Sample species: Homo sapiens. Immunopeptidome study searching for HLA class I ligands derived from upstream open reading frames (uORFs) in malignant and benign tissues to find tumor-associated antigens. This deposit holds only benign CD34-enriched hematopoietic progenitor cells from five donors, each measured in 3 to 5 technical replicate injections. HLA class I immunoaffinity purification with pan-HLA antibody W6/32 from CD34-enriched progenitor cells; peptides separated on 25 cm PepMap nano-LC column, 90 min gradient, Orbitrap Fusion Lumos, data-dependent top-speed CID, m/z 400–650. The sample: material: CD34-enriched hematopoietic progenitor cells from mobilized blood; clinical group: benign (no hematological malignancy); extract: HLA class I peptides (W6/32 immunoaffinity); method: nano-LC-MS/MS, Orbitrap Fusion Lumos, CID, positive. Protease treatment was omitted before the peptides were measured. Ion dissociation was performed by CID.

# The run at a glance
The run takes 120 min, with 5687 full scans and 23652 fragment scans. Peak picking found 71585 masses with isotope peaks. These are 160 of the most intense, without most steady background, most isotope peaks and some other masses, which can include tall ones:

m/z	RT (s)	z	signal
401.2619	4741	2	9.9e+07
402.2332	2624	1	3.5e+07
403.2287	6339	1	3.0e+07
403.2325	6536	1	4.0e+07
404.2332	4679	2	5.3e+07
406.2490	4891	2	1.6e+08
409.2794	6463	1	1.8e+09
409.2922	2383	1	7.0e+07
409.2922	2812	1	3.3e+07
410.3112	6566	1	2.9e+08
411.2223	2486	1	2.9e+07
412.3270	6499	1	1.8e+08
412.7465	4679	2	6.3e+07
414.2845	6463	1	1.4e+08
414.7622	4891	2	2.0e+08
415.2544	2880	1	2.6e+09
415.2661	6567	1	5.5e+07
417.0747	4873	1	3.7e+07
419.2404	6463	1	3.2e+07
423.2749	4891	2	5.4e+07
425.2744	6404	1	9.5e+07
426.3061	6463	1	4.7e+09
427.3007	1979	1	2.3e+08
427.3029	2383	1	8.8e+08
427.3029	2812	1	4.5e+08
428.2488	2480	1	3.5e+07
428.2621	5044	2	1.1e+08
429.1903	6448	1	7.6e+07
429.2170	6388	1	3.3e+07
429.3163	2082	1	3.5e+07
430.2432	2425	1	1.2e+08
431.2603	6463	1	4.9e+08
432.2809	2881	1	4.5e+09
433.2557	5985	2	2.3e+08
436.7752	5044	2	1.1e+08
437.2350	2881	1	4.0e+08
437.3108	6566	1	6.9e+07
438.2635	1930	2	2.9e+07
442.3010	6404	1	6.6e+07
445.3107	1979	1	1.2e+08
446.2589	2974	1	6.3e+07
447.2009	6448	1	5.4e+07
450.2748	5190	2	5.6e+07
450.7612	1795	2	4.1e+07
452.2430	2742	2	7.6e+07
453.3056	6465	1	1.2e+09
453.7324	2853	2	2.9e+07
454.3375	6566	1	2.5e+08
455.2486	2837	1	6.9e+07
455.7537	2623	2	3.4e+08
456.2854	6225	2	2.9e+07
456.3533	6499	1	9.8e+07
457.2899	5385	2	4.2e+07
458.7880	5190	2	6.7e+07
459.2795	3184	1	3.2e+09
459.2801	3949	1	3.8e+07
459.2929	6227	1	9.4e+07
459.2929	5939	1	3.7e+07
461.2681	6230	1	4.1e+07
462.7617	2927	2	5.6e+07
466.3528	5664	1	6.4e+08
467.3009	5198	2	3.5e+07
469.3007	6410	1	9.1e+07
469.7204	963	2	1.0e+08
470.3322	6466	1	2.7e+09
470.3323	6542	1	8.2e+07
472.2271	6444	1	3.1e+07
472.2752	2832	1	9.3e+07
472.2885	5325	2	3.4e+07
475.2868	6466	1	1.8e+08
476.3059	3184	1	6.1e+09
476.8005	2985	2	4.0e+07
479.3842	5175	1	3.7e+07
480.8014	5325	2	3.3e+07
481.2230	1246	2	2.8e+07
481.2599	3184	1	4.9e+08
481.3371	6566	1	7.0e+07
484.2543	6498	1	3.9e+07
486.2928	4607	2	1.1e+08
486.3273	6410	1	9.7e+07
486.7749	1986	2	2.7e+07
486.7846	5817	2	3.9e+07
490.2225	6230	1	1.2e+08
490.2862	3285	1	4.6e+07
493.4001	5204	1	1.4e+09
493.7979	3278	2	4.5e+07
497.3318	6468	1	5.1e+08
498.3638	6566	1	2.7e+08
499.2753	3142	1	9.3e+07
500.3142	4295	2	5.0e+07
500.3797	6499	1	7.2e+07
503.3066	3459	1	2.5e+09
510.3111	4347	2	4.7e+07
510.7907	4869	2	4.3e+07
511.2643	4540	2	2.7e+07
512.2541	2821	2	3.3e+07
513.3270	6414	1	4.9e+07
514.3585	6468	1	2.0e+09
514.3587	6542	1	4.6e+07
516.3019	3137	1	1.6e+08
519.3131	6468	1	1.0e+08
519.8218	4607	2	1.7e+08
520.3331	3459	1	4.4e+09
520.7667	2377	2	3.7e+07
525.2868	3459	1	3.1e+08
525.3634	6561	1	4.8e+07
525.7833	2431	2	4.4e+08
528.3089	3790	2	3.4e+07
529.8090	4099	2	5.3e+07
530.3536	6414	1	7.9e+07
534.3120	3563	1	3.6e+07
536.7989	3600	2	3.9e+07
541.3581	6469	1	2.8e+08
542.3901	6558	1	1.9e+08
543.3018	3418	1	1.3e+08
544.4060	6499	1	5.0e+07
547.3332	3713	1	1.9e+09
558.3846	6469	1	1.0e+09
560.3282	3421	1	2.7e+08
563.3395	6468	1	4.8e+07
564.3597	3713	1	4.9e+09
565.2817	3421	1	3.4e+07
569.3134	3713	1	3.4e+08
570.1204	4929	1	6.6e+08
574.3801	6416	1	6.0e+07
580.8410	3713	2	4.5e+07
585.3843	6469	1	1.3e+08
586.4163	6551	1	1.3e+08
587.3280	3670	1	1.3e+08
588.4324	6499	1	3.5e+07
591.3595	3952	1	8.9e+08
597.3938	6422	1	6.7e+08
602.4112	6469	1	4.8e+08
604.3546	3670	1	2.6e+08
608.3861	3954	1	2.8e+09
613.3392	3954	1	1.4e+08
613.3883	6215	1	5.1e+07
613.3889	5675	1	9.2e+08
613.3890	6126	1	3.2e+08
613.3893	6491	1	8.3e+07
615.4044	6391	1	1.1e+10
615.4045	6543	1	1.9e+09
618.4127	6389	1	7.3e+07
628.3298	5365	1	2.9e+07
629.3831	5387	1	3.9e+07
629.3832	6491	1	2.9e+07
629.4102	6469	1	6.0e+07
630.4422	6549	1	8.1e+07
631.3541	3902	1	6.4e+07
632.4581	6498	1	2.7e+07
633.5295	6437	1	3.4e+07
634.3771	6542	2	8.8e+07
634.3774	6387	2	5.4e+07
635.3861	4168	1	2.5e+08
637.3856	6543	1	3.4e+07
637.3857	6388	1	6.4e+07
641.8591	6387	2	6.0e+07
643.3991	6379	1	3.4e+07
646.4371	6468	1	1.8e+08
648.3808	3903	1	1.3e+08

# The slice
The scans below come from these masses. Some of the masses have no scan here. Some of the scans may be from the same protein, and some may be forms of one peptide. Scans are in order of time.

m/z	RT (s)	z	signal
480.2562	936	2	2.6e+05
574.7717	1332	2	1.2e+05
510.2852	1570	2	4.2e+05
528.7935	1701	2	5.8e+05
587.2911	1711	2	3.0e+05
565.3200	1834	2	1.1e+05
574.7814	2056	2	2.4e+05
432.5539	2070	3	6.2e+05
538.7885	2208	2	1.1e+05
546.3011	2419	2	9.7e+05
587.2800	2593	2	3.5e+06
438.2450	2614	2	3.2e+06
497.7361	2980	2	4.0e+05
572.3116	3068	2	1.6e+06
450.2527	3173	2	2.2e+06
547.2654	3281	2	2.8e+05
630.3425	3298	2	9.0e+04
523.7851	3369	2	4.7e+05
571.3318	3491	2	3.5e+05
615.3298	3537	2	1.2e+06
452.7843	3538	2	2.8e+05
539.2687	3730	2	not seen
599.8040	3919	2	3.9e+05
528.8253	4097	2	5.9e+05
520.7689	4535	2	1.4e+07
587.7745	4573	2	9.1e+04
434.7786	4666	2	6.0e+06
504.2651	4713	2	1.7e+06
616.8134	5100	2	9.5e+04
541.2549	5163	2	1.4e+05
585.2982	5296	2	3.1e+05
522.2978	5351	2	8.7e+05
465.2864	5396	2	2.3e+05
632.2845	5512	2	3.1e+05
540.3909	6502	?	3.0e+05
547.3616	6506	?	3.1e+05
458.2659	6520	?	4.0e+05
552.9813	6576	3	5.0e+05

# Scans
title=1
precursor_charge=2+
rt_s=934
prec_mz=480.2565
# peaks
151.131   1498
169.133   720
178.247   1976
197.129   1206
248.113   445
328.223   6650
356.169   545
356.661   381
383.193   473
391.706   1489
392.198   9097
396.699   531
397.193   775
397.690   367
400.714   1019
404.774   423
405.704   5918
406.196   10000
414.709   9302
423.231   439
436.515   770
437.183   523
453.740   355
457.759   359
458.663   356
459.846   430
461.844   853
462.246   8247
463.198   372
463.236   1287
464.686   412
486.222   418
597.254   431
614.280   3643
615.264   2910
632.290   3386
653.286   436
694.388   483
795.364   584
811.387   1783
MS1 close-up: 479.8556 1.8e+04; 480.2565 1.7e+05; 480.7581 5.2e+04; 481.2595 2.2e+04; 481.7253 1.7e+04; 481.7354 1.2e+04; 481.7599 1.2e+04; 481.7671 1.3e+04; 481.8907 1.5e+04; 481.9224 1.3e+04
Peak annotations:
m/z 328.223: y3
m/z 694.388: y6
m/z 632.290: b5
m/z 414.709: b7^2
m/z 248.113: b2-H2O
m/z 486.222: b4-H2O
m/z 614.280: b5-H2O
m/z 615.264: b5-NH3
m/z 356.169: b6-H2O^2
m/z 356.661: b6-NH3^2
m/z 811.387: b7-NH3
m/z 405.704: b7-H2O^2
m/z 406.196: b7-NH3^2
m/z 169.133: internal PV-CO
m/z 197.129: internal PV
Candidate: QHHTQPVL
Match probability: 90%
Protein: Golgin subfamily B member 1 (GOLGB1, Q14789)

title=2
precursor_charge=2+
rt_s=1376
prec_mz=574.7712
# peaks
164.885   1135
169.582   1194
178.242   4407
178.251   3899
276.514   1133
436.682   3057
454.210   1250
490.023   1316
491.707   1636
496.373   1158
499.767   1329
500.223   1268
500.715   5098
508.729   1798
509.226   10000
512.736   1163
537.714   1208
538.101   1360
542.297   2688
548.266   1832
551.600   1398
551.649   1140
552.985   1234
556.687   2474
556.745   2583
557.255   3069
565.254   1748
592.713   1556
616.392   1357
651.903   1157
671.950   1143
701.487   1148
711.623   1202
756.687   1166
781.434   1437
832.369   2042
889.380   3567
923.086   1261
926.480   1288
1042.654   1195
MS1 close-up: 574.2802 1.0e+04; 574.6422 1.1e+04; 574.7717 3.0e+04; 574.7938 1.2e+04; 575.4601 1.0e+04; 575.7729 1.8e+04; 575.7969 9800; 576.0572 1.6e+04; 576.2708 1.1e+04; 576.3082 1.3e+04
Peak annotations: nothing assigned
Candidate: unknown

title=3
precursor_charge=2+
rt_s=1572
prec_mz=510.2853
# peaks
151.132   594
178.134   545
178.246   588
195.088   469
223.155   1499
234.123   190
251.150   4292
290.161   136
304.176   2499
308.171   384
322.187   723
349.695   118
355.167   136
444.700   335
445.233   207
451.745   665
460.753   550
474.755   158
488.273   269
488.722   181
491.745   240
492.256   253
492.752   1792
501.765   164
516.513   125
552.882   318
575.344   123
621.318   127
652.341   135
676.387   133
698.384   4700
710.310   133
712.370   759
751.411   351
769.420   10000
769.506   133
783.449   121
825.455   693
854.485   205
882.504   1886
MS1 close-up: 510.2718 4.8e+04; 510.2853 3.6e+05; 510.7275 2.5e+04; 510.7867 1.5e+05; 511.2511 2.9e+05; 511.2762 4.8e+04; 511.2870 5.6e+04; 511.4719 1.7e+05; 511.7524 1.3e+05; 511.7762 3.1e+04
Peak annotations:
m/z 445.233: y4
m/z 698.384: y6
m/z 349.695: y6^2
m/z 769.420: y7
m/z 882.504: y8
m/z 251.150: b2
m/z 322.187: b3
m/z 575.344: b5
m/z 676.387: b6
m/z 451.745: b8^2
m/z 751.411: y7-H2O
m/z 304.176: b3-H2O
m/z 223.155: a2
Candidate: HLAPRTPEV
Match probability: 99%
Protein: Transcription initiation factor TFIID subunit 4 (TAF4, O00268)

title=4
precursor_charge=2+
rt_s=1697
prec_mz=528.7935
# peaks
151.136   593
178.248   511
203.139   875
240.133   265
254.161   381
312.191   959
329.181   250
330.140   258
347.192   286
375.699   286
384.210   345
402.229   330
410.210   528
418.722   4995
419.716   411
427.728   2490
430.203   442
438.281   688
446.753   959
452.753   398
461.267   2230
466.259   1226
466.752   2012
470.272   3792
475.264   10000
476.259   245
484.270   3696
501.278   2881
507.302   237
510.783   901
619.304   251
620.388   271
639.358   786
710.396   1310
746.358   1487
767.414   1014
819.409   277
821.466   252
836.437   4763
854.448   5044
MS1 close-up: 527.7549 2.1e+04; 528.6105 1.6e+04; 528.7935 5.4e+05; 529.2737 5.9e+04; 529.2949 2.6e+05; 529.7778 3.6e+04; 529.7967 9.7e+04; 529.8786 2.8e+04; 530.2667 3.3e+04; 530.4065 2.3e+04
Peak annotations:
m/z 203.139: y2
m/z 347.192: y4
m/z 619.304: y7
m/z 254.161: b2
m/z 438.281: b4
m/z 639.358: b6
m/z 710.396: b7
m/z 767.414: b8
m/z 384.210: b8^2
m/z 854.448: b9
m/z 427.728: b9^2
m/z 484.270: b10^2
m/z 329.181: y4-H2O
m/z 507.302: b5-H2O
m/z 375.699: b8-NH3^2
m/z 836.437: b9-H2O
m/z 418.722: b9-H2O^2
m/z 475.264: b10-H2O^2
m/z 330.140: internal SNAG
Candidate: PRIASNAGSIA
Match probability: 99%
Protein: Large ribosomal subunit protein uL14 (RPL23, P62829)

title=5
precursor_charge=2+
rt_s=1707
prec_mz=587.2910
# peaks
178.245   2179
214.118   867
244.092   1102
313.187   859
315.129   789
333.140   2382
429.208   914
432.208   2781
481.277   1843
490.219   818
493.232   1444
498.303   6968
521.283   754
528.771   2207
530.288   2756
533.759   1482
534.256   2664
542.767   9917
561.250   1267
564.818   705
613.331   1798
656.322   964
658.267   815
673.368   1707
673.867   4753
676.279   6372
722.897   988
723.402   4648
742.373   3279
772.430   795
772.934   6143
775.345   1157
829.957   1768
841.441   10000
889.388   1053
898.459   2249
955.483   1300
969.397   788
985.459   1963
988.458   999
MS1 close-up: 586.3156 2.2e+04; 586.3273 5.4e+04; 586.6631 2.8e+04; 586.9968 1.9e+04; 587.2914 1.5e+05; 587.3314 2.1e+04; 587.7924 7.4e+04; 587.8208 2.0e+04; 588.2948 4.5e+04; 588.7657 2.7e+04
Peak annotations:
m/z 333.140: y4
m/z 432.208: y5
m/z 561.250: y6
m/z 676.279: y7
m/z 775.345: y8
m/z 889.388: y9
m/z 988.458: y10
m/z 498.303: b5
m/z 613.331: b6
m/z 742.373: b7
m/z 841.441: b8
m/z 898.459: b9
m/z 955.483: b10
m/z 542.767: b11^2
m/z 315.129: y4-H2O
m/z 658.267: y7-H2O
m/z 481.277: b5-NH3
m/z 533.759: b11-H2O^2
m/z 534.256: b11-NH3^2
m/z 214.118: internal VN
m/z 244.092: internal GGE
m/z 313.187: internal VNV
Candidate: GKVNVDEVGGEA
Match probability: 99%
Protein: Hemoglobin subunit beta (HBB, P68871) (or a close relative)

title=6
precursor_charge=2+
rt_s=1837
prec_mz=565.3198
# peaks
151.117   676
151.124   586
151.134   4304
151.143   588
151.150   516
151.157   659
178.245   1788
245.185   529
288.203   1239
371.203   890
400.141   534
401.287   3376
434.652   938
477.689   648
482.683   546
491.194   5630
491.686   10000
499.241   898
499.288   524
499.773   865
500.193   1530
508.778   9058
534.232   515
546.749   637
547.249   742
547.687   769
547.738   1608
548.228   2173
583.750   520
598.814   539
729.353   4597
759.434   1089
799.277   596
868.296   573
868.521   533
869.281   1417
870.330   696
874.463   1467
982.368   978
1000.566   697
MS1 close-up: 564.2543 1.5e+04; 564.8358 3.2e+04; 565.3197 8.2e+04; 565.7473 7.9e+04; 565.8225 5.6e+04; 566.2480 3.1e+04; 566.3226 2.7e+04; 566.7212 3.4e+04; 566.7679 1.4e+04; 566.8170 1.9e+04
Peak annotations:
m/z 288.203: y2
m/z 401.287: y3
m/z 759.434: y6
m/z 874.463: y7
m/z 371.203: b3
m/z 729.353: b6
m/z 499.773: b8^2
Candidate: VRDQTELRL
Match probability: 99%
Protein: Interleukin-1 receptor-associated kinase 1 (IRAK1, P51617)

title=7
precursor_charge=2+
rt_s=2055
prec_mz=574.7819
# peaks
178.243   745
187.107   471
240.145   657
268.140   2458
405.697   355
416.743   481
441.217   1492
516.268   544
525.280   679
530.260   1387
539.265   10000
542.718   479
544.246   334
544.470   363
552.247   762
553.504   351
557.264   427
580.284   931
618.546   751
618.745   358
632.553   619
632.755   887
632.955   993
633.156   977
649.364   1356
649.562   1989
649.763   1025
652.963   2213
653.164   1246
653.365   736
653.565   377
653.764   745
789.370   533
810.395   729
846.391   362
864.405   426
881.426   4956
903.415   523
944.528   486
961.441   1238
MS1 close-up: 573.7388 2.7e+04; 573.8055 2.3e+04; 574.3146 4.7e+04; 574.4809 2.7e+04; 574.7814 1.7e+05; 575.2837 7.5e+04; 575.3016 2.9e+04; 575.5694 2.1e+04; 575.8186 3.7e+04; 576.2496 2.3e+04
Peak annotations:
m/z 580.284: y6
m/z 881.426: y9
m/z 441.217: y9^2
m/z 268.140: b2
m/z 789.370: b7
m/z 846.391: b8
m/z 903.415: b9
m/z 530.260: b10^2
m/z 864.405: y9-NH3
m/z 240.145: a2
Candidate: (pyro)-QRPGFGYGGRA
Match probability: 99%
Protein: Myelin basic protein (MBP, P02686)

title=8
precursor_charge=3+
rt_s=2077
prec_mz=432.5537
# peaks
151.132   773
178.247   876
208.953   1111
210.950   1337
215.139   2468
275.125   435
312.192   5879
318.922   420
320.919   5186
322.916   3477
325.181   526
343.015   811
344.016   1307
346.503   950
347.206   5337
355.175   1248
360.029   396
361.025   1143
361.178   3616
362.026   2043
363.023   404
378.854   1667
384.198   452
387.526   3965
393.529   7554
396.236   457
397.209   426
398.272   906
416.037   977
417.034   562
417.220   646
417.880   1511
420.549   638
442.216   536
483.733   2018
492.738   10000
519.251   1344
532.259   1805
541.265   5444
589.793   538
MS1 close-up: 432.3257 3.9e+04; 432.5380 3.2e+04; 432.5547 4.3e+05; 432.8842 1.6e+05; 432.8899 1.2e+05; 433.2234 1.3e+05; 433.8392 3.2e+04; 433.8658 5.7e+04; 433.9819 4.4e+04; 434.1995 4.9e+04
Peak annotations:
m/z 215.139: y2
m/z 312.192: y3
m/z 275.125: b2
m/z 442.216: b7^2
m/z 492.738: b8^2
m/z 541.265: b9^2
m/z 589.793: b10^2
m/z 483.733: b8-H2O^2
m/z 532.259: b9-H2O^2
Candidate: HHFGKEFTPPV
Match probability: 90%
Protein: Hemoglobin subunit beta (HBB, P68871) (or a close relative)

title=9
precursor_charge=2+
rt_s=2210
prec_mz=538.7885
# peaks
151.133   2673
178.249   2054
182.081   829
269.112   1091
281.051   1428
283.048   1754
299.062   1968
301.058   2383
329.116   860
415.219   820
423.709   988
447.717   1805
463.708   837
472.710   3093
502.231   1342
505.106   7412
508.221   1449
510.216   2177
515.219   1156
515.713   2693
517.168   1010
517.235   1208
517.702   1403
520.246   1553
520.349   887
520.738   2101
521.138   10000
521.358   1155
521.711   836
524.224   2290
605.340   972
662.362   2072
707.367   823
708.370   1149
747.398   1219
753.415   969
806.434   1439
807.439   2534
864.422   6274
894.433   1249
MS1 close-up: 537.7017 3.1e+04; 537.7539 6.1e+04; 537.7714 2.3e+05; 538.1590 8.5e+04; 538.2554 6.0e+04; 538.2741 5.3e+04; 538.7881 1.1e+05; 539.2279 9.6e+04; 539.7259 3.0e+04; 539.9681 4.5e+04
Peak annotations:
m/z 605.340: y6
m/z 662.362: y7
m/z 864.422: y9
m/z 415.219: b4
m/z 753.415: b8
m/z 423.709: y9-H2O^2
Candidate: VLSDGPALHPA
Match probability: 90%
Protein: Cytoplasmic protein NCK2 (NCK2, O43639)

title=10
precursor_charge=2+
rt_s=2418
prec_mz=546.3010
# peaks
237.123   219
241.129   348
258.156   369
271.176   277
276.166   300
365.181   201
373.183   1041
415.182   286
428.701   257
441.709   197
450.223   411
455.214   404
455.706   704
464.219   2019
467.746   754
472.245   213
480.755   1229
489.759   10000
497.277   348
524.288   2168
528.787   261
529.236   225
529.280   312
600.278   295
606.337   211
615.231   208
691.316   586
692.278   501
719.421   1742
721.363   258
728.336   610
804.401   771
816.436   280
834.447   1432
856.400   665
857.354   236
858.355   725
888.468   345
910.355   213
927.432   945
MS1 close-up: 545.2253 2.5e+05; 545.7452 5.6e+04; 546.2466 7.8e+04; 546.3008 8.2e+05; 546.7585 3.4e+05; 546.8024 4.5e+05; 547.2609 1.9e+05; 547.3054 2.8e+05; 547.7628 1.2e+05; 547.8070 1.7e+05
Peak annotations:
m/z 719.421: y6
m/z 834.447: y7
m/z 258.156: b2
m/z 373.183: b3
m/z 691.316: b6
m/z 804.401: b7
m/z 480.755: b8^2
m/z 271.176: y2-NH3
m/z 816.436: y7-H2O
m/z 241.129: b2-NH3
m/z 472.245: b8-NH3^2
Candidate: TRDGNFLRL
Match probability: 99%
Protein: Ubiquitin carboxyl-terminal hydrolase 19 (USP19, O94966)
Looks chimeric with: YHDIAQQAF (2+), giving y2 237.123, y3 365.181, b5 600.278, b6 728.336, b7 856.400, b8 927.432

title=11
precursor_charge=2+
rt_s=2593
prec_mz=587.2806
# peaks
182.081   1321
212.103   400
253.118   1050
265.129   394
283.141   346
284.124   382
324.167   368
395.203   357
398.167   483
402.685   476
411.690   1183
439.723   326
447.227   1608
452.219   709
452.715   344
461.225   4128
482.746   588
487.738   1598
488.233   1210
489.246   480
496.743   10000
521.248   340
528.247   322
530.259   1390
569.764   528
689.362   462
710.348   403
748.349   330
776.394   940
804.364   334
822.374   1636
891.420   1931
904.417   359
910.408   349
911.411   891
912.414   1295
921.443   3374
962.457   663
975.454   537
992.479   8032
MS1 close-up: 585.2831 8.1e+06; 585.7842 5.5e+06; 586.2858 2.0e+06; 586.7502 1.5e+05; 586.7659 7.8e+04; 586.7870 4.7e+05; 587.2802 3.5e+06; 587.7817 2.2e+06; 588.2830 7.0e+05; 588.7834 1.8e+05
Peak annotations:
m/z 182.081: y1
m/z 253.118: y2
m/z 489.246: y4
m/z 689.362: y6
m/z 776.394: y7
m/z 891.420: y8
m/z 962.457: y9
m/z 530.259: y10^2
m/z 212.103: b2
m/z 283.141: b3
m/z 398.167: b4
m/z 822.374: b8
m/z 411.690: b8^2
m/z 921.443: b9
m/z 461.225: b9^2
m/z 992.479: b10
m/z 496.743: b10^2
m/z 521.248: y10-H2O^2
m/z 265.129: b3-H2O
m/z 804.364: b8-H2O
m/z 402.685: b8-H2O^2
m/z 904.417: b9-NH3
m/z 452.219: b9-H2O^2
m/z 452.715: b9-NH3^2
m/z 975.454: b10-NH3
m/z 487.738: b10-H2O^2
m/z 488.233: b10-NH3^2
m/z 284.124: internal PAD
m/z 324.167: internal SHV
m/z 395.203: internal SHVA
Candidate: NPADSISHVAY
Match probability: 99%
Protein: Transformation/transcription domain-associated protein (TRRAP, Q9Y4A5)

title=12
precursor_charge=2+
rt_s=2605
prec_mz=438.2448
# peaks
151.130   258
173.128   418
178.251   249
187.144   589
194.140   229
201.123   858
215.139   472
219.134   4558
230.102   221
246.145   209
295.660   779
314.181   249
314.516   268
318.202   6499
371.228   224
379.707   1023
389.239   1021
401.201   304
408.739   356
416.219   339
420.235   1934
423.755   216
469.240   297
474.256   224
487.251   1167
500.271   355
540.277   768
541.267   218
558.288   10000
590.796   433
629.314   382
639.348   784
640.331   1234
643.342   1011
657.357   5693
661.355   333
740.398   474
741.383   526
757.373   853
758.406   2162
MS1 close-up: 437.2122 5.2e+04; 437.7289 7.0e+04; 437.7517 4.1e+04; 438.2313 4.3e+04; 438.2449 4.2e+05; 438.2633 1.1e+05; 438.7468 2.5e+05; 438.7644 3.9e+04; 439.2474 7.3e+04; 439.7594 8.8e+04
Peak annotations:
m/z 219.134: y2
m/z 318.202: y3
m/z 389.239: y4
m/z 661.355: y7
m/z 215.139: b2
m/z 487.251: b5
m/z 558.288: b6
m/z 657.357: b7
m/z 758.406: b8
m/z 201.123: y2-H2O
m/z 371.228: y4-H2O
m/z 643.342: y7-H2O
m/z 469.240: b5-H2O
m/z 540.277: b6-H2O
m/z 541.267: b6-NH3
m/z 639.348: b7-H2O
m/z 640.331: b7-NH3
m/z 740.398: b8-H2O
m/z 741.383: b8-NH3
m/z 187.144: a2
Candidate: TLNSAAVTV
Match probability: 99%
Protein: Nuclear receptor-binding protein (NRBP1, Q9UHY1)

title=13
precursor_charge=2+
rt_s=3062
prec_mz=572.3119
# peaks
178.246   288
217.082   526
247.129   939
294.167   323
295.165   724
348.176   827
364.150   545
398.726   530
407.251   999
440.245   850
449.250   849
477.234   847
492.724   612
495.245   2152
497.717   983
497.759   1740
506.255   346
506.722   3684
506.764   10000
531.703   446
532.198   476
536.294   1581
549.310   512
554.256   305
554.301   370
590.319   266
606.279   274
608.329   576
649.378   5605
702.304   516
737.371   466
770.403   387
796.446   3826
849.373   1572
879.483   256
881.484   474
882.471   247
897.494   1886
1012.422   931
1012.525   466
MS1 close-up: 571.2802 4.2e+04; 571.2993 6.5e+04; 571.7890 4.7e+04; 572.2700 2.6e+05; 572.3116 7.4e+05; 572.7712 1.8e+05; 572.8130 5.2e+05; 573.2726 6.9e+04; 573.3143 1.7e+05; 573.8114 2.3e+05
Peak annotations:
m/z 247.129: y2
m/z 348.176: y3
m/z 495.245: y4
m/z 608.329: y5
m/z 737.371: y6
m/z 294.167: b2
m/z 407.251: b3
m/z 536.294: b4
m/z 649.378: b5
m/z 796.446: b6
m/z 398.726: b6^2
m/z 897.494: b7
m/z 449.250: b7^2
m/z 1012.525: b8
m/z 506.764: b8^2
m/z 477.234: y4-H2O
m/z 590.319: y5-H2O
m/z 879.483: b7-H2O
m/z 440.245: b7-H2O^2
m/z 497.759: b8-H2O^2
m/z 217.082: internal TD
m/z 364.150: internal FTD
Candidate: RHIEIFTDL
Match probability: 99%
Protein: X-ray repair cross-complementing protein 5 (XRCC5, P13010)

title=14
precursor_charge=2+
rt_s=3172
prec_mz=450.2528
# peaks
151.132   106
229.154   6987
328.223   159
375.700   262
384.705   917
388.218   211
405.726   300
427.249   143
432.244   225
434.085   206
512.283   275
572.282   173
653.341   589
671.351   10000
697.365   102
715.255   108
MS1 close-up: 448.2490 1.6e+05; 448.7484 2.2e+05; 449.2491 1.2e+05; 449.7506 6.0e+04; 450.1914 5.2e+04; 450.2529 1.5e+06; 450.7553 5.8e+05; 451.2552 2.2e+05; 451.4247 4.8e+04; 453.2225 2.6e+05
Peak annotations:
m/z 229.154: y2
m/z 328.223: y3
m/z 572.282: b5
m/z 671.351: b6
m/z 384.705: b7^2
m/z 653.341: b6-H2O
m/z 375.700: b7-H2O^2
Candidate: YHGLTVPL
Match probability: 90%
Protein: V-type proton ATPase subunit e 1 (ATP6V0E1, O15342)

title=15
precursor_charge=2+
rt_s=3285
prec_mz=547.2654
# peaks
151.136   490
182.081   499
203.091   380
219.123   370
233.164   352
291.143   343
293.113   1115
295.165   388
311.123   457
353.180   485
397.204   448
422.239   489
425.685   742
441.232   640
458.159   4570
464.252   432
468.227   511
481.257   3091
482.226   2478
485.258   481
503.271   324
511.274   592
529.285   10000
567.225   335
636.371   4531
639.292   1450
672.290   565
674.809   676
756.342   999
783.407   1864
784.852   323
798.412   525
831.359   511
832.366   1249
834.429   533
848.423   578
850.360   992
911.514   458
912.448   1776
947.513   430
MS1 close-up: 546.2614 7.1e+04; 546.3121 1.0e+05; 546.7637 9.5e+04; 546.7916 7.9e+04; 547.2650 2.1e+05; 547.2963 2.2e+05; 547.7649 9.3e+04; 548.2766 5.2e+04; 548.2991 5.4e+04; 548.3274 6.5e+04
Peak annotations:
m/z 182.081: y1
m/z 311.123: y2
m/z 458.159: y3
m/z 672.290: y5
m/z 422.239: b4
m/z 636.371: b6
m/z 783.407: b7
m/z 912.448: b8
m/z 293.113: y2-H2O
Candidate: LPPNTIM(ox)EY
Match probability: 99%
Protein: Eukaryotic translation initiation factor 4E type 2 (EIF4E2, O60573)

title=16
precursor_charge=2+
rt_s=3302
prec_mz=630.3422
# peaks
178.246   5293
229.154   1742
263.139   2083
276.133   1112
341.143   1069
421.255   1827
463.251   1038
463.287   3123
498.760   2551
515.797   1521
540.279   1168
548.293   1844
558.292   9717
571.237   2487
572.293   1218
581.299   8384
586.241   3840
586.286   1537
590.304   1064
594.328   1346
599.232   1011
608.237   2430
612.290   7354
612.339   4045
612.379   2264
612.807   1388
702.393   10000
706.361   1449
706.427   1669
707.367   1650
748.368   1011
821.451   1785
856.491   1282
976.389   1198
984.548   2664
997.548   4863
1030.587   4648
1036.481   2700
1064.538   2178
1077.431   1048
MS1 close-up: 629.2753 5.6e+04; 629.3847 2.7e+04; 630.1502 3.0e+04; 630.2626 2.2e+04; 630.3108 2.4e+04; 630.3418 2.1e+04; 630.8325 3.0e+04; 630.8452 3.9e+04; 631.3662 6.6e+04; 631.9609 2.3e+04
Peak annotations:
m/z 263.139: y2
m/z 558.292: y5
m/z 856.491: y8
m/z 984.548: y9
m/z 276.133: b2
m/z 702.393: b6
m/z 997.548: b9
m/z 540.279: y5-H2O
m/z 548.293: y10-NH3^2
Candidate: FQQGKIPPTPF
Match probability: 90%
Protein: U1 small nuclear ribonucleoprotein C (SNRPC, P09234)

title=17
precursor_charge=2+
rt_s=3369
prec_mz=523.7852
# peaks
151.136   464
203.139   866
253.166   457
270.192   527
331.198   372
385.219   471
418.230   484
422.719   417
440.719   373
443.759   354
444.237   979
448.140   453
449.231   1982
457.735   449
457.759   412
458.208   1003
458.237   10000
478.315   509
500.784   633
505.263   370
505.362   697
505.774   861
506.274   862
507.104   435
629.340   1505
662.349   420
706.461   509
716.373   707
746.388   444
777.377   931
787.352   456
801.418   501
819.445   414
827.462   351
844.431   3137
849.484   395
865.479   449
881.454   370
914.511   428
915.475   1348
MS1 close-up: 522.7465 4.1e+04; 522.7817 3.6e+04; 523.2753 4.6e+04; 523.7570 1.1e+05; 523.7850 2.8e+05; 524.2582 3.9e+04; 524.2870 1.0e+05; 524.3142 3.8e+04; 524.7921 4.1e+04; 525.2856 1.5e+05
Peak annotations:
m/z 203.139: y2
m/z 331.198: y3
m/z 418.230: y4
m/z 662.349: y6
m/z 777.377: y7
m/z 270.192: b2
m/z 385.219: b3
m/z 629.340: b5
m/z 716.373: b6
m/z 844.431: b7
m/z 422.719: b7^2
m/z 915.475: b8
m/z 458.237: b8^2
m/z 253.166: b2-NH3
m/z 449.231: b8-H2O^2
Candidate: LRDPFSQAL
Match probability: 99%
Protein: Splicing factor ESS-2 homolog (ESS2, Q96DF8)

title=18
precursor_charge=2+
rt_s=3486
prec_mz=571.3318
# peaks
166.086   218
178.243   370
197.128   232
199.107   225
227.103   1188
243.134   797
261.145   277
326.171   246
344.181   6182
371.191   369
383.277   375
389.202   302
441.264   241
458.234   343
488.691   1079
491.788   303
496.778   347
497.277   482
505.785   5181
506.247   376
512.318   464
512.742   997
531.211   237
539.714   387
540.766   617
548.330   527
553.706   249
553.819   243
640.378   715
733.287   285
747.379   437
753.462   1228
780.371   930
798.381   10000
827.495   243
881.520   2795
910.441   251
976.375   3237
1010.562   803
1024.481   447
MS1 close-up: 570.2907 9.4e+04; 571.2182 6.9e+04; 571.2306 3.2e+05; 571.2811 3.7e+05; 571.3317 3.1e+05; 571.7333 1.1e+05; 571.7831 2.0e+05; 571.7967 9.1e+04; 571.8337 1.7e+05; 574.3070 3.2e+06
Peak annotations:
m/z 261.145: y2
m/z 389.202: y3
m/z 383.277: b3
m/z 512.318: b4
m/z 640.378: b5
m/z 753.462: b6
m/z 881.520: b7
m/z 441.264: b7^2
m/z 1010.562: b8
m/z 505.785: b8^2
m/z 243.134: y2-H2O
m/z 371.191: y3-H2O
m/z 496.778: b8-H2O^2
m/z 497.277: b8-NH3^2
Candidate: RLLEQLQEI
Match probability: 99%
Protein: GRIP1-associated protein 1 (GRIPAP1, Q4V328)

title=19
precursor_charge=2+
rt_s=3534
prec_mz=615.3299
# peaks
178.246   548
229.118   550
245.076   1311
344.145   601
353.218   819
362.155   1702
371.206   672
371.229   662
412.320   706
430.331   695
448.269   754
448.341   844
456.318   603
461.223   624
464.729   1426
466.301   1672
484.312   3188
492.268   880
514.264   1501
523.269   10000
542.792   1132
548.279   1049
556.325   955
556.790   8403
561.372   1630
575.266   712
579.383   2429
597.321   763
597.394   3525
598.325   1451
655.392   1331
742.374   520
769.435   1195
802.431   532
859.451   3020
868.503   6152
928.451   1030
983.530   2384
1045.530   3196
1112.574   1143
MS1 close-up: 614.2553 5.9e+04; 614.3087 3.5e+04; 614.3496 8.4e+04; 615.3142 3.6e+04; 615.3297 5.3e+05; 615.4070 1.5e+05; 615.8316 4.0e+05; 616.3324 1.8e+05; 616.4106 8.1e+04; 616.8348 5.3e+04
Peak annotations:
m/z 362.155: y3
m/z 461.223: y4
m/z 575.266: y5
m/z 802.431: y7
m/z 859.451: y8
m/z 1045.530: y9
m/z 523.269: y9^2
m/z 371.206: b3
m/z 556.325: b5
m/z 655.392: b6
m/z 769.435: b7
m/z 868.503: b8
m/z 983.530: b9
m/z 492.268: b9^2
m/z 1112.574: b10
m/z 556.790: b10^2
m/z 229.118: y2-H2O
m/z 344.145: y3-H2O
m/z 514.264: y9-H2O^2
m/z 548.279: b10-NH3^2
m/z 245.076: internal DE
Candidate: ALWGKVNVDEV
Match probability: 99%
Protein: Hemoglobin subunit beta (HBB, P68871) (or a close relative)

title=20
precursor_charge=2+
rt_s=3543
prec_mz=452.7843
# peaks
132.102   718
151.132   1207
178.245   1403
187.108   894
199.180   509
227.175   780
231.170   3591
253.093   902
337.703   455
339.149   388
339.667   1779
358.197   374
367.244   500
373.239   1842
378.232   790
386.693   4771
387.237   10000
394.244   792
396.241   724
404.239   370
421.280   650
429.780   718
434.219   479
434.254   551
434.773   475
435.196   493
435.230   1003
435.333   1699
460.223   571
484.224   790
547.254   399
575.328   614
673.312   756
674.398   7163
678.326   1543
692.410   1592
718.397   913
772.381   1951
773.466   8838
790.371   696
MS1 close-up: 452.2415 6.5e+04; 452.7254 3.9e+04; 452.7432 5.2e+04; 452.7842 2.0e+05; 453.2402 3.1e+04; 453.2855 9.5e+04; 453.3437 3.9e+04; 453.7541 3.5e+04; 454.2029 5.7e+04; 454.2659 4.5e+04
Peak annotations:
m/z 132.102: y1
m/z 231.170: y2
m/z 575.328: b5
m/z 674.398: b6
m/z 337.703: b6^2
m/z 773.466: b7
m/z 387.237: b7^2
m/z 378.232: b7-H2O^2
Candidate: TRVFAVVI
Match probability: 85%
Protein: Collagen alpha-2(VI) chain (COL6A2, P12110)

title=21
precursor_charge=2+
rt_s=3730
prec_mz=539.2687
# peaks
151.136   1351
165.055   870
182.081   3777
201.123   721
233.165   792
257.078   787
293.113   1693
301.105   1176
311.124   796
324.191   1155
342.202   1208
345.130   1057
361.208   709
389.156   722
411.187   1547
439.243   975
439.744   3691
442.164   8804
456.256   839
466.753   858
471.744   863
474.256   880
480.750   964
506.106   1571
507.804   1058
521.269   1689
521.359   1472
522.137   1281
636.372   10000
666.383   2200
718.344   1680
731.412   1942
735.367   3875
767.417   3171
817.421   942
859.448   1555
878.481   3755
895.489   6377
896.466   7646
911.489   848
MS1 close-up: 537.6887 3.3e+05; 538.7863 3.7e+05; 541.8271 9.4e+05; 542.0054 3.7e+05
Compared with scan 15, the neutral mass is about 15.99 Da lighter. Shared peaks include that scan's b6, y1 and y2. Shifted by that mass: that scan's b7 to 767.417, y3 to 442.164.
Peak annotations:
m/z 182.081: y1
m/z 311.124: y2
m/z 442.164: y3
m/z 636.372: b6
m/z 767.417: b7
m/z 293.113: y2-H2O
Candidate: LPPNTIMEY
Match probability: 90%
Protein: Eukaryotic translation initiation factor 4E type 2 (EIF4E2, O60573)
Looks chimeric with: EVLPINTQY (2+), giving b3 342.202, y3 411.187, b6 666.383, y6 735.367, b8 895.489

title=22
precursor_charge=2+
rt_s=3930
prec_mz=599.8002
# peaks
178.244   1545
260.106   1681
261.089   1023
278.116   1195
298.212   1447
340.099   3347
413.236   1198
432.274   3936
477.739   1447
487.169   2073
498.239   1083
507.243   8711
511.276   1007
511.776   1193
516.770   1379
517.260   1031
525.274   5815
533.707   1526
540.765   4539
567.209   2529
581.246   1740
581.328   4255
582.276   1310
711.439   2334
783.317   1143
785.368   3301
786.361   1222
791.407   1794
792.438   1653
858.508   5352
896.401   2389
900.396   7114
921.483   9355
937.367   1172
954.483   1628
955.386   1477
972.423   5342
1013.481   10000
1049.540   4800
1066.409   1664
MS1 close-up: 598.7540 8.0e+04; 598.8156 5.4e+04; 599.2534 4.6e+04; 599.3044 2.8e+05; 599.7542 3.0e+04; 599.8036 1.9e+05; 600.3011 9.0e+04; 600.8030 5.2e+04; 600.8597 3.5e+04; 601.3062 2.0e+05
Peak annotations:
m/z 278.116: y2
m/z 972.423: y7
m/z 792.438: b6
m/z 921.483: b7
m/z 1049.540: b8
m/z 525.274: b8^2
m/z 260.106: y2-H2O
m/z 261.089: y2-NH3
Candidate: ILWEHLEQM
Match probability: 99%
Protein: Protein C-ets-2 (ETS2, P15036)

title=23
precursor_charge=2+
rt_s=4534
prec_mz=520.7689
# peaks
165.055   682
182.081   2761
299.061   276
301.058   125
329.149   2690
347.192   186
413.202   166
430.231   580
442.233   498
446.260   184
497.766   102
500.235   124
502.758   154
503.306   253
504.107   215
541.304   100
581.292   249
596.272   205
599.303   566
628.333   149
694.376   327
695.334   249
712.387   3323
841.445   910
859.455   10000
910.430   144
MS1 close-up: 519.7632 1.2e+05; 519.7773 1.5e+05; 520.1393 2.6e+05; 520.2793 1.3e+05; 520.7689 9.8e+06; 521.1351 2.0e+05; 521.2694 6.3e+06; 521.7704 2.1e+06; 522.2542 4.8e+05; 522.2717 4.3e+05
Peak annotations:
m/z 182.081: y1
m/z 329.149: y2
m/z 442.233: y3
m/z 541.304: y4
m/z 628.333: y5
m/z 413.202: b4
m/z 500.235: b5
m/z 599.303: b6
m/z 712.387: b7
m/z 859.455: b8
m/z 581.292: b6-H2O
m/z 694.376: b7-H2O
m/z 841.445: b8-H2O
Candidate: SPVESVLFY
Match probability: 99%
Protein: Junction plakoglobin (JUP, P14923)

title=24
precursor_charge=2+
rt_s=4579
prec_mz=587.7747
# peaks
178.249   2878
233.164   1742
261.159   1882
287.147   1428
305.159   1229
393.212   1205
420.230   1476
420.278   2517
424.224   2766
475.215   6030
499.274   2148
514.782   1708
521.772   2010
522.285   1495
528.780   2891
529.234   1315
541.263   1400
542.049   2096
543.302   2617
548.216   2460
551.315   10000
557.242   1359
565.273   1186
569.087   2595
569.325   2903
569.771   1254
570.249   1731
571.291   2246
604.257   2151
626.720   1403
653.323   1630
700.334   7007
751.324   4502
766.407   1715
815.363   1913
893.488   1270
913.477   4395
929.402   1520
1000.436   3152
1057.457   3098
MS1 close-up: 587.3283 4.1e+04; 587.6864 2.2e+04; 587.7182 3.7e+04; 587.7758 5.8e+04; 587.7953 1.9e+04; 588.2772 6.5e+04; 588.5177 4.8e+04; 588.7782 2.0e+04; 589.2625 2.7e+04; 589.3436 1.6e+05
Peak annotations:
m/z 475.215: y5
m/z 604.257: y6
m/z 751.324: y7
m/z 261.159: b2
m/z 424.224: b3
m/z 571.291: b4
m/z 700.334: b5
m/z 815.363: b6
m/z 929.402: b7
m/z 1000.436: b8
m/z 1057.457: b9
m/z 233.164: a2
Candidate: FLYFEDNAGV
Match probability: 99%
Protein: Large ribosomal subunit protein uL14 (RPL23, P62829)

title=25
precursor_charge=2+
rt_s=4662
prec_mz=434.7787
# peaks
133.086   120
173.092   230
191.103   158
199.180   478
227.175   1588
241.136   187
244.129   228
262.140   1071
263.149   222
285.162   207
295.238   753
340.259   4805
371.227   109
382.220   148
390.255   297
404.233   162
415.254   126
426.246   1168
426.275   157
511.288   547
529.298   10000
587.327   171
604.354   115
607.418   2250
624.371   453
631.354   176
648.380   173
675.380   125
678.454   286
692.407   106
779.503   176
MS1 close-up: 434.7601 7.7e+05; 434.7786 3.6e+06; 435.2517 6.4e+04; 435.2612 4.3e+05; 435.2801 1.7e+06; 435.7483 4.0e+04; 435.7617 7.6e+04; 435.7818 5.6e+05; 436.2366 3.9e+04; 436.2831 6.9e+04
Peak annotations:
m/z 191.103: y2
m/z 262.140: y3
m/z 529.298: y6
m/z 227.175: b2
m/z 340.259: b3
m/z 607.418: b6
m/z 678.454: b7
m/z 779.503: b8
m/z 173.092: y2-H2O
m/z 244.129: y3-H2O
m/z 511.288: y6-H2O
m/z 624.371: y7-H2O
m/z 199.180: a2
Candidate: LLIPGLATA
Match probability: 99%
Protein: NADH dehydrogenase [ubiquinone] 1 alpha subcomplex subunit 1 (NDUFA1, O15239)

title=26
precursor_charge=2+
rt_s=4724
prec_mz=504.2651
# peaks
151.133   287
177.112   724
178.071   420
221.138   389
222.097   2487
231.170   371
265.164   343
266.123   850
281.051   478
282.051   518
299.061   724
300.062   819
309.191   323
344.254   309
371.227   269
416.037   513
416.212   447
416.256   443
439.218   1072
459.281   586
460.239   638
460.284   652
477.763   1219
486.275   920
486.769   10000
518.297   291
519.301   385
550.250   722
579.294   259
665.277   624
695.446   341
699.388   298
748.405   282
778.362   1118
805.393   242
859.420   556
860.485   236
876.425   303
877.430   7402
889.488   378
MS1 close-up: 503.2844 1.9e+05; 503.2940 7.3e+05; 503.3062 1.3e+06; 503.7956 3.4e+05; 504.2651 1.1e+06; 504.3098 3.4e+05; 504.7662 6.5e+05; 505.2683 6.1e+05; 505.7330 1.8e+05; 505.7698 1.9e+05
Peak annotations:
m/z 805.393: b7
m/z 876.425: b8
Candidate: NLYGPLM(ox)AL
Match probability: 90%
Protein: Ran GTPase-activating protein 1 (RANGAP1, P46060)

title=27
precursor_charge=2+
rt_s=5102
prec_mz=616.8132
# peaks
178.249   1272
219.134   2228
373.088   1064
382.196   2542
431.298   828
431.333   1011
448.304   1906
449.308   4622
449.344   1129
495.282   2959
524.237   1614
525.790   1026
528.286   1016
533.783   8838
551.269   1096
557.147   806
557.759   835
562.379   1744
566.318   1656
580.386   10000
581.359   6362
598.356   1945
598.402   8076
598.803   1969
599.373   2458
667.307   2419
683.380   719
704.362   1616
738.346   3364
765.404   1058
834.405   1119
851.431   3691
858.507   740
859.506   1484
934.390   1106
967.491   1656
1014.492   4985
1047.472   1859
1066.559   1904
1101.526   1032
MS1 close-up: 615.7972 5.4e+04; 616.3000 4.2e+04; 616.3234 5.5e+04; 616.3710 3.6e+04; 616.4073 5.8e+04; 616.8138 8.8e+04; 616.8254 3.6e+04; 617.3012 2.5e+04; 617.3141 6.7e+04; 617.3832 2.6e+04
Peak annotations:
m/z 219.134: y2
m/z 382.196: y3
m/z 495.282: y4
m/z 566.318: y5
m/z 667.307: b5
m/z 738.346: b6
m/z 851.431: b7
m/z 1014.492: b8
m/z 1101.526: b9
m/z 834.405: b7-NH3
Candidate: FLYNEALYSL
Match probability: 99%
Protein: BBSome complex member BBS1 (BBS1, Q8NFJ9)

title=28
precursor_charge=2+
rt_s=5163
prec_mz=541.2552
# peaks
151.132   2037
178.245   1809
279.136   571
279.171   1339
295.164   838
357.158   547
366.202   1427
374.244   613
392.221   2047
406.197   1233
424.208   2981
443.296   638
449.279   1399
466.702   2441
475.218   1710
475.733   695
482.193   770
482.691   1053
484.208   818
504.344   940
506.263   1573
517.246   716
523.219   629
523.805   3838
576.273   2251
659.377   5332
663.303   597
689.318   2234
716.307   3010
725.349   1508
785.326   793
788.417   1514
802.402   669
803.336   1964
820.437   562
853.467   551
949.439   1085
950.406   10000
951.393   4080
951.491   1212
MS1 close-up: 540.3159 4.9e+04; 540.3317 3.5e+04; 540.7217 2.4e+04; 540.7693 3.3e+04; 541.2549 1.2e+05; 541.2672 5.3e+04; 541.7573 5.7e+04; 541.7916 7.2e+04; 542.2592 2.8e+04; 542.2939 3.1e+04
Peak annotations:
m/z 279.171: y2
m/z 366.202: y3
m/z 725.349: y6
m/z 357.158: b3
m/z 716.307: b6
m/z 803.336: b7
m/z 950.406: b8
m/z 785.326: b7-H2O
Candidate: MPQPDFSFL
Match probability: 99%
Protein: 5'-3' exoribonuclease 1 (XRN1, Q8IZH2)
Looks chimeric with: ILFEGVEYI (2+), giving y2 295.164, b3 374.244, y3 424.208, b6 659.377, b7 788.417

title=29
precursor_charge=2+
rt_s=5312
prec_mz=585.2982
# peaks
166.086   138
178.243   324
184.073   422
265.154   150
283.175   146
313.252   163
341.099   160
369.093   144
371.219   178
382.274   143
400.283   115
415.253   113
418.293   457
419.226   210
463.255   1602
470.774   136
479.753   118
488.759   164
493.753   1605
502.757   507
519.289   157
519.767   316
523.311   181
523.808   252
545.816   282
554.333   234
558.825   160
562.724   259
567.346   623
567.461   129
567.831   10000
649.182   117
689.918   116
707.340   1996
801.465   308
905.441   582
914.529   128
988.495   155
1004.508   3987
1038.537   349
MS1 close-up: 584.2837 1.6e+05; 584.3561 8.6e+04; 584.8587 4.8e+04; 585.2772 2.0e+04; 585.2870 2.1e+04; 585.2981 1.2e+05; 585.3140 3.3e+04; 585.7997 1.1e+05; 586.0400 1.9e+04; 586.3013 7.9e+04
Peak annotations: nothing assigned
Candidate: unidentified

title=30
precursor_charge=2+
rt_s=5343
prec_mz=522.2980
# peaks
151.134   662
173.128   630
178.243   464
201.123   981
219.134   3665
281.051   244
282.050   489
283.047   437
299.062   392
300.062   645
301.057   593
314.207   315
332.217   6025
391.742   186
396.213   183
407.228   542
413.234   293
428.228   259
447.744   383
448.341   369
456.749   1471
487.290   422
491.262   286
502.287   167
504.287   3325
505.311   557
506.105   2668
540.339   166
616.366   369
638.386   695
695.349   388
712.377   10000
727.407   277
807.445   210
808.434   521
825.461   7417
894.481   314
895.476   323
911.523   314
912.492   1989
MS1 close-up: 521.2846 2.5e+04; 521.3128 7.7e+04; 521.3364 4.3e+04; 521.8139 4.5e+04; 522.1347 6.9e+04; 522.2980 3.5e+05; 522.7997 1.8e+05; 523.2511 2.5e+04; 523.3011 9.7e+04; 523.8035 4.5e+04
Peak annotations:
m/z 219.134: y2
m/z 332.217: y3
m/z 616.366: y6
m/z 428.228: b3
m/z 712.377: b6
m/z 825.461: b7
m/z 912.492: b8
m/z 201.123: y2-H2O
m/z 314.207: y3-H2O
m/z 695.349: b6-NH3
m/z 807.445: b7-H2O
m/z 808.434: b7-NH3
m/z 894.481: b8-H2O
m/z 895.476: b8-H2O iso1
Candidate: QLWNGIISI
Match probability: 99%
Protein: Multiple C2 and transmembrane domain-containing protein 2 (MCTP2, Q6DN12)

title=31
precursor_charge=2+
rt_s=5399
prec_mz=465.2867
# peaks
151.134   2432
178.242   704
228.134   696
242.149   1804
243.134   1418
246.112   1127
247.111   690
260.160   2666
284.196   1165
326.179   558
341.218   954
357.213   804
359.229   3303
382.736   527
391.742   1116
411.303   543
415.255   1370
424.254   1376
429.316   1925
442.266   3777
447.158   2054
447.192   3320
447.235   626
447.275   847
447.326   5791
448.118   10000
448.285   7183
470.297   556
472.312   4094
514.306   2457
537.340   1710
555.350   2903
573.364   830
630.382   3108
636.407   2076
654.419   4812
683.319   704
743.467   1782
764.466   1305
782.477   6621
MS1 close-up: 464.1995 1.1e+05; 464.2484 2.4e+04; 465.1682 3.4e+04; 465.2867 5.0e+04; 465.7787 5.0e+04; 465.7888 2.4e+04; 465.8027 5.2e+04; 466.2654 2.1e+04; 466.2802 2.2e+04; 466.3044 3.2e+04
Peak annotations:
m/z 260.160: y2
m/z 359.229: y3
m/z 472.312: y4
m/z 284.196: b3
m/z 242.149: y2-H2O
m/z 243.134: y2-NH3
m/z 341.218: y3-H2O
Candidate: GLLSSLVQL
Match probability: 90%
Not ruled out: LSVGSILQL, probability 5%
Another sequence also explains some of the peaks.
Protein: Myotubularin-related protein 11 (MTMR11, A4FU01)

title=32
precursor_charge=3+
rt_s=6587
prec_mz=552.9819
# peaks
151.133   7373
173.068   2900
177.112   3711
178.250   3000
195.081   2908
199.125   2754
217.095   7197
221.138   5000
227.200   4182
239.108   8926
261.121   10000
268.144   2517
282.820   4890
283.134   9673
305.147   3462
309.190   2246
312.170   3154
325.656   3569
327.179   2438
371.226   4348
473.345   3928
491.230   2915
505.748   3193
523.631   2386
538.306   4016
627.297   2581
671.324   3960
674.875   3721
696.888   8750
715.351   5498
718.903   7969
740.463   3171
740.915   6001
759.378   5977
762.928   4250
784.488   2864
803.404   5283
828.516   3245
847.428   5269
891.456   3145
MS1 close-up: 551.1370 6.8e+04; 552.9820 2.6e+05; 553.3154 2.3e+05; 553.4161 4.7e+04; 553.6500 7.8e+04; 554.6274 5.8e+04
Peak annotations: nothing assigned
Candidate: unidentified

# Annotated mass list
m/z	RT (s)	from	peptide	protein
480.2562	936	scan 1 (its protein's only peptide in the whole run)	QHHTQPVL	GOLGB1 (rests on one peptide)
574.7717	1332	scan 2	unknown	-
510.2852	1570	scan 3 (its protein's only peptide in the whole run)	HLAPRTPEV	TAF4 (rests on one peptide)
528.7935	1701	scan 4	PRIASNAGSIA	RPL23
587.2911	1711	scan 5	GKVNVDEVGGEA	HBB (or a close relative)
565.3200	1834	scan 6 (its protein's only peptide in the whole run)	VRDQTELRL	IRAK1 (rests on one peptide)
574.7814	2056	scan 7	(pyro)-QRPGFGYGGRA	MBP
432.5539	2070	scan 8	HHFGKEFTPPV	HBB (or a close relative)
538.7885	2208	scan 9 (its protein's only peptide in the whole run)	VLSDGPALHPA	NCK2 (rests on one peptide)
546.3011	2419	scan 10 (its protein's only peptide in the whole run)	TRDGNFLRL	USP19 (rests on one peptide)
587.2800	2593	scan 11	NPADSISHVAY	TRRAP
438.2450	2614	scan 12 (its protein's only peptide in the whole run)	TLNSAAVTV	NRBP1 (rests on one peptide)
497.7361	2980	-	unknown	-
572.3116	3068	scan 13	RHIEIFTDL	XRCC5
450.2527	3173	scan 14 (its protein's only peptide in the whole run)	YHGLTVPL	ATP6V0E1 (rests on one peptide)
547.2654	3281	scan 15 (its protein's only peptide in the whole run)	LPPNTIM(ox)EY	EIF4E2 (rests on one peptide)
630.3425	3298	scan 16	FQQGKIPPTPF	SNRPC
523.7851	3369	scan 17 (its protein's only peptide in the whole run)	LRDPFSQAL	ESS2 (rests on one peptide)
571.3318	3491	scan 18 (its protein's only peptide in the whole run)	RLLEQLQEI	GRIPAP1 (rests on one peptide)
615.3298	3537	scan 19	ALWGKVNVDEV	HBB (or a close relative)
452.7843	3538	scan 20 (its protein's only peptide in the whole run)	TRVFAVVI	COL6A2 (rests on one peptide)
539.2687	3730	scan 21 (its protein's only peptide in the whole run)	LPPNTIMEY	EIF4E2 (rests on one peptide)
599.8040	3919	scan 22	ILWEHLEQM	ETS2
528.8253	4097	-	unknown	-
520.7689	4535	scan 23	SPVESVLFY	JUP
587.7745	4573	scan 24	FLYFEDNAGV	RPL23
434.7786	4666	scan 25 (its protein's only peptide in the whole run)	LLIPGLATA	NDUFA1 (rests on one peptide)
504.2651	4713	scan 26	NLYGPLM(ox)AL	RANGAP1
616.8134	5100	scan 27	FLYNEALYSL	BBS1
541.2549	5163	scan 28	MPQPDFSFL	XRN1
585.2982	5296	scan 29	unknown	-
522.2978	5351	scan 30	QLWNGIISI	MCTP2
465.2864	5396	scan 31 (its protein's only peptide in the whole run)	GLLSSLVQL	MTMR11 (rests on one peptide)
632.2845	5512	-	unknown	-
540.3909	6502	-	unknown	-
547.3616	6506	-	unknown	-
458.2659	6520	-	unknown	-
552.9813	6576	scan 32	unknown	-

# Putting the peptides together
- Scans 4 and 24: 2 peptides of Large ribosomal subunit protein uL14 (RPL23, P62829). These scans cover residues 95-104 and 130-140 of its 140 residues.
- Scans 5, 8 and 19: 3 peptides of Hemoglobin subunit beta (HBB, P68871). These scans cover residues 14-28 and 117-127 of its 147 residues.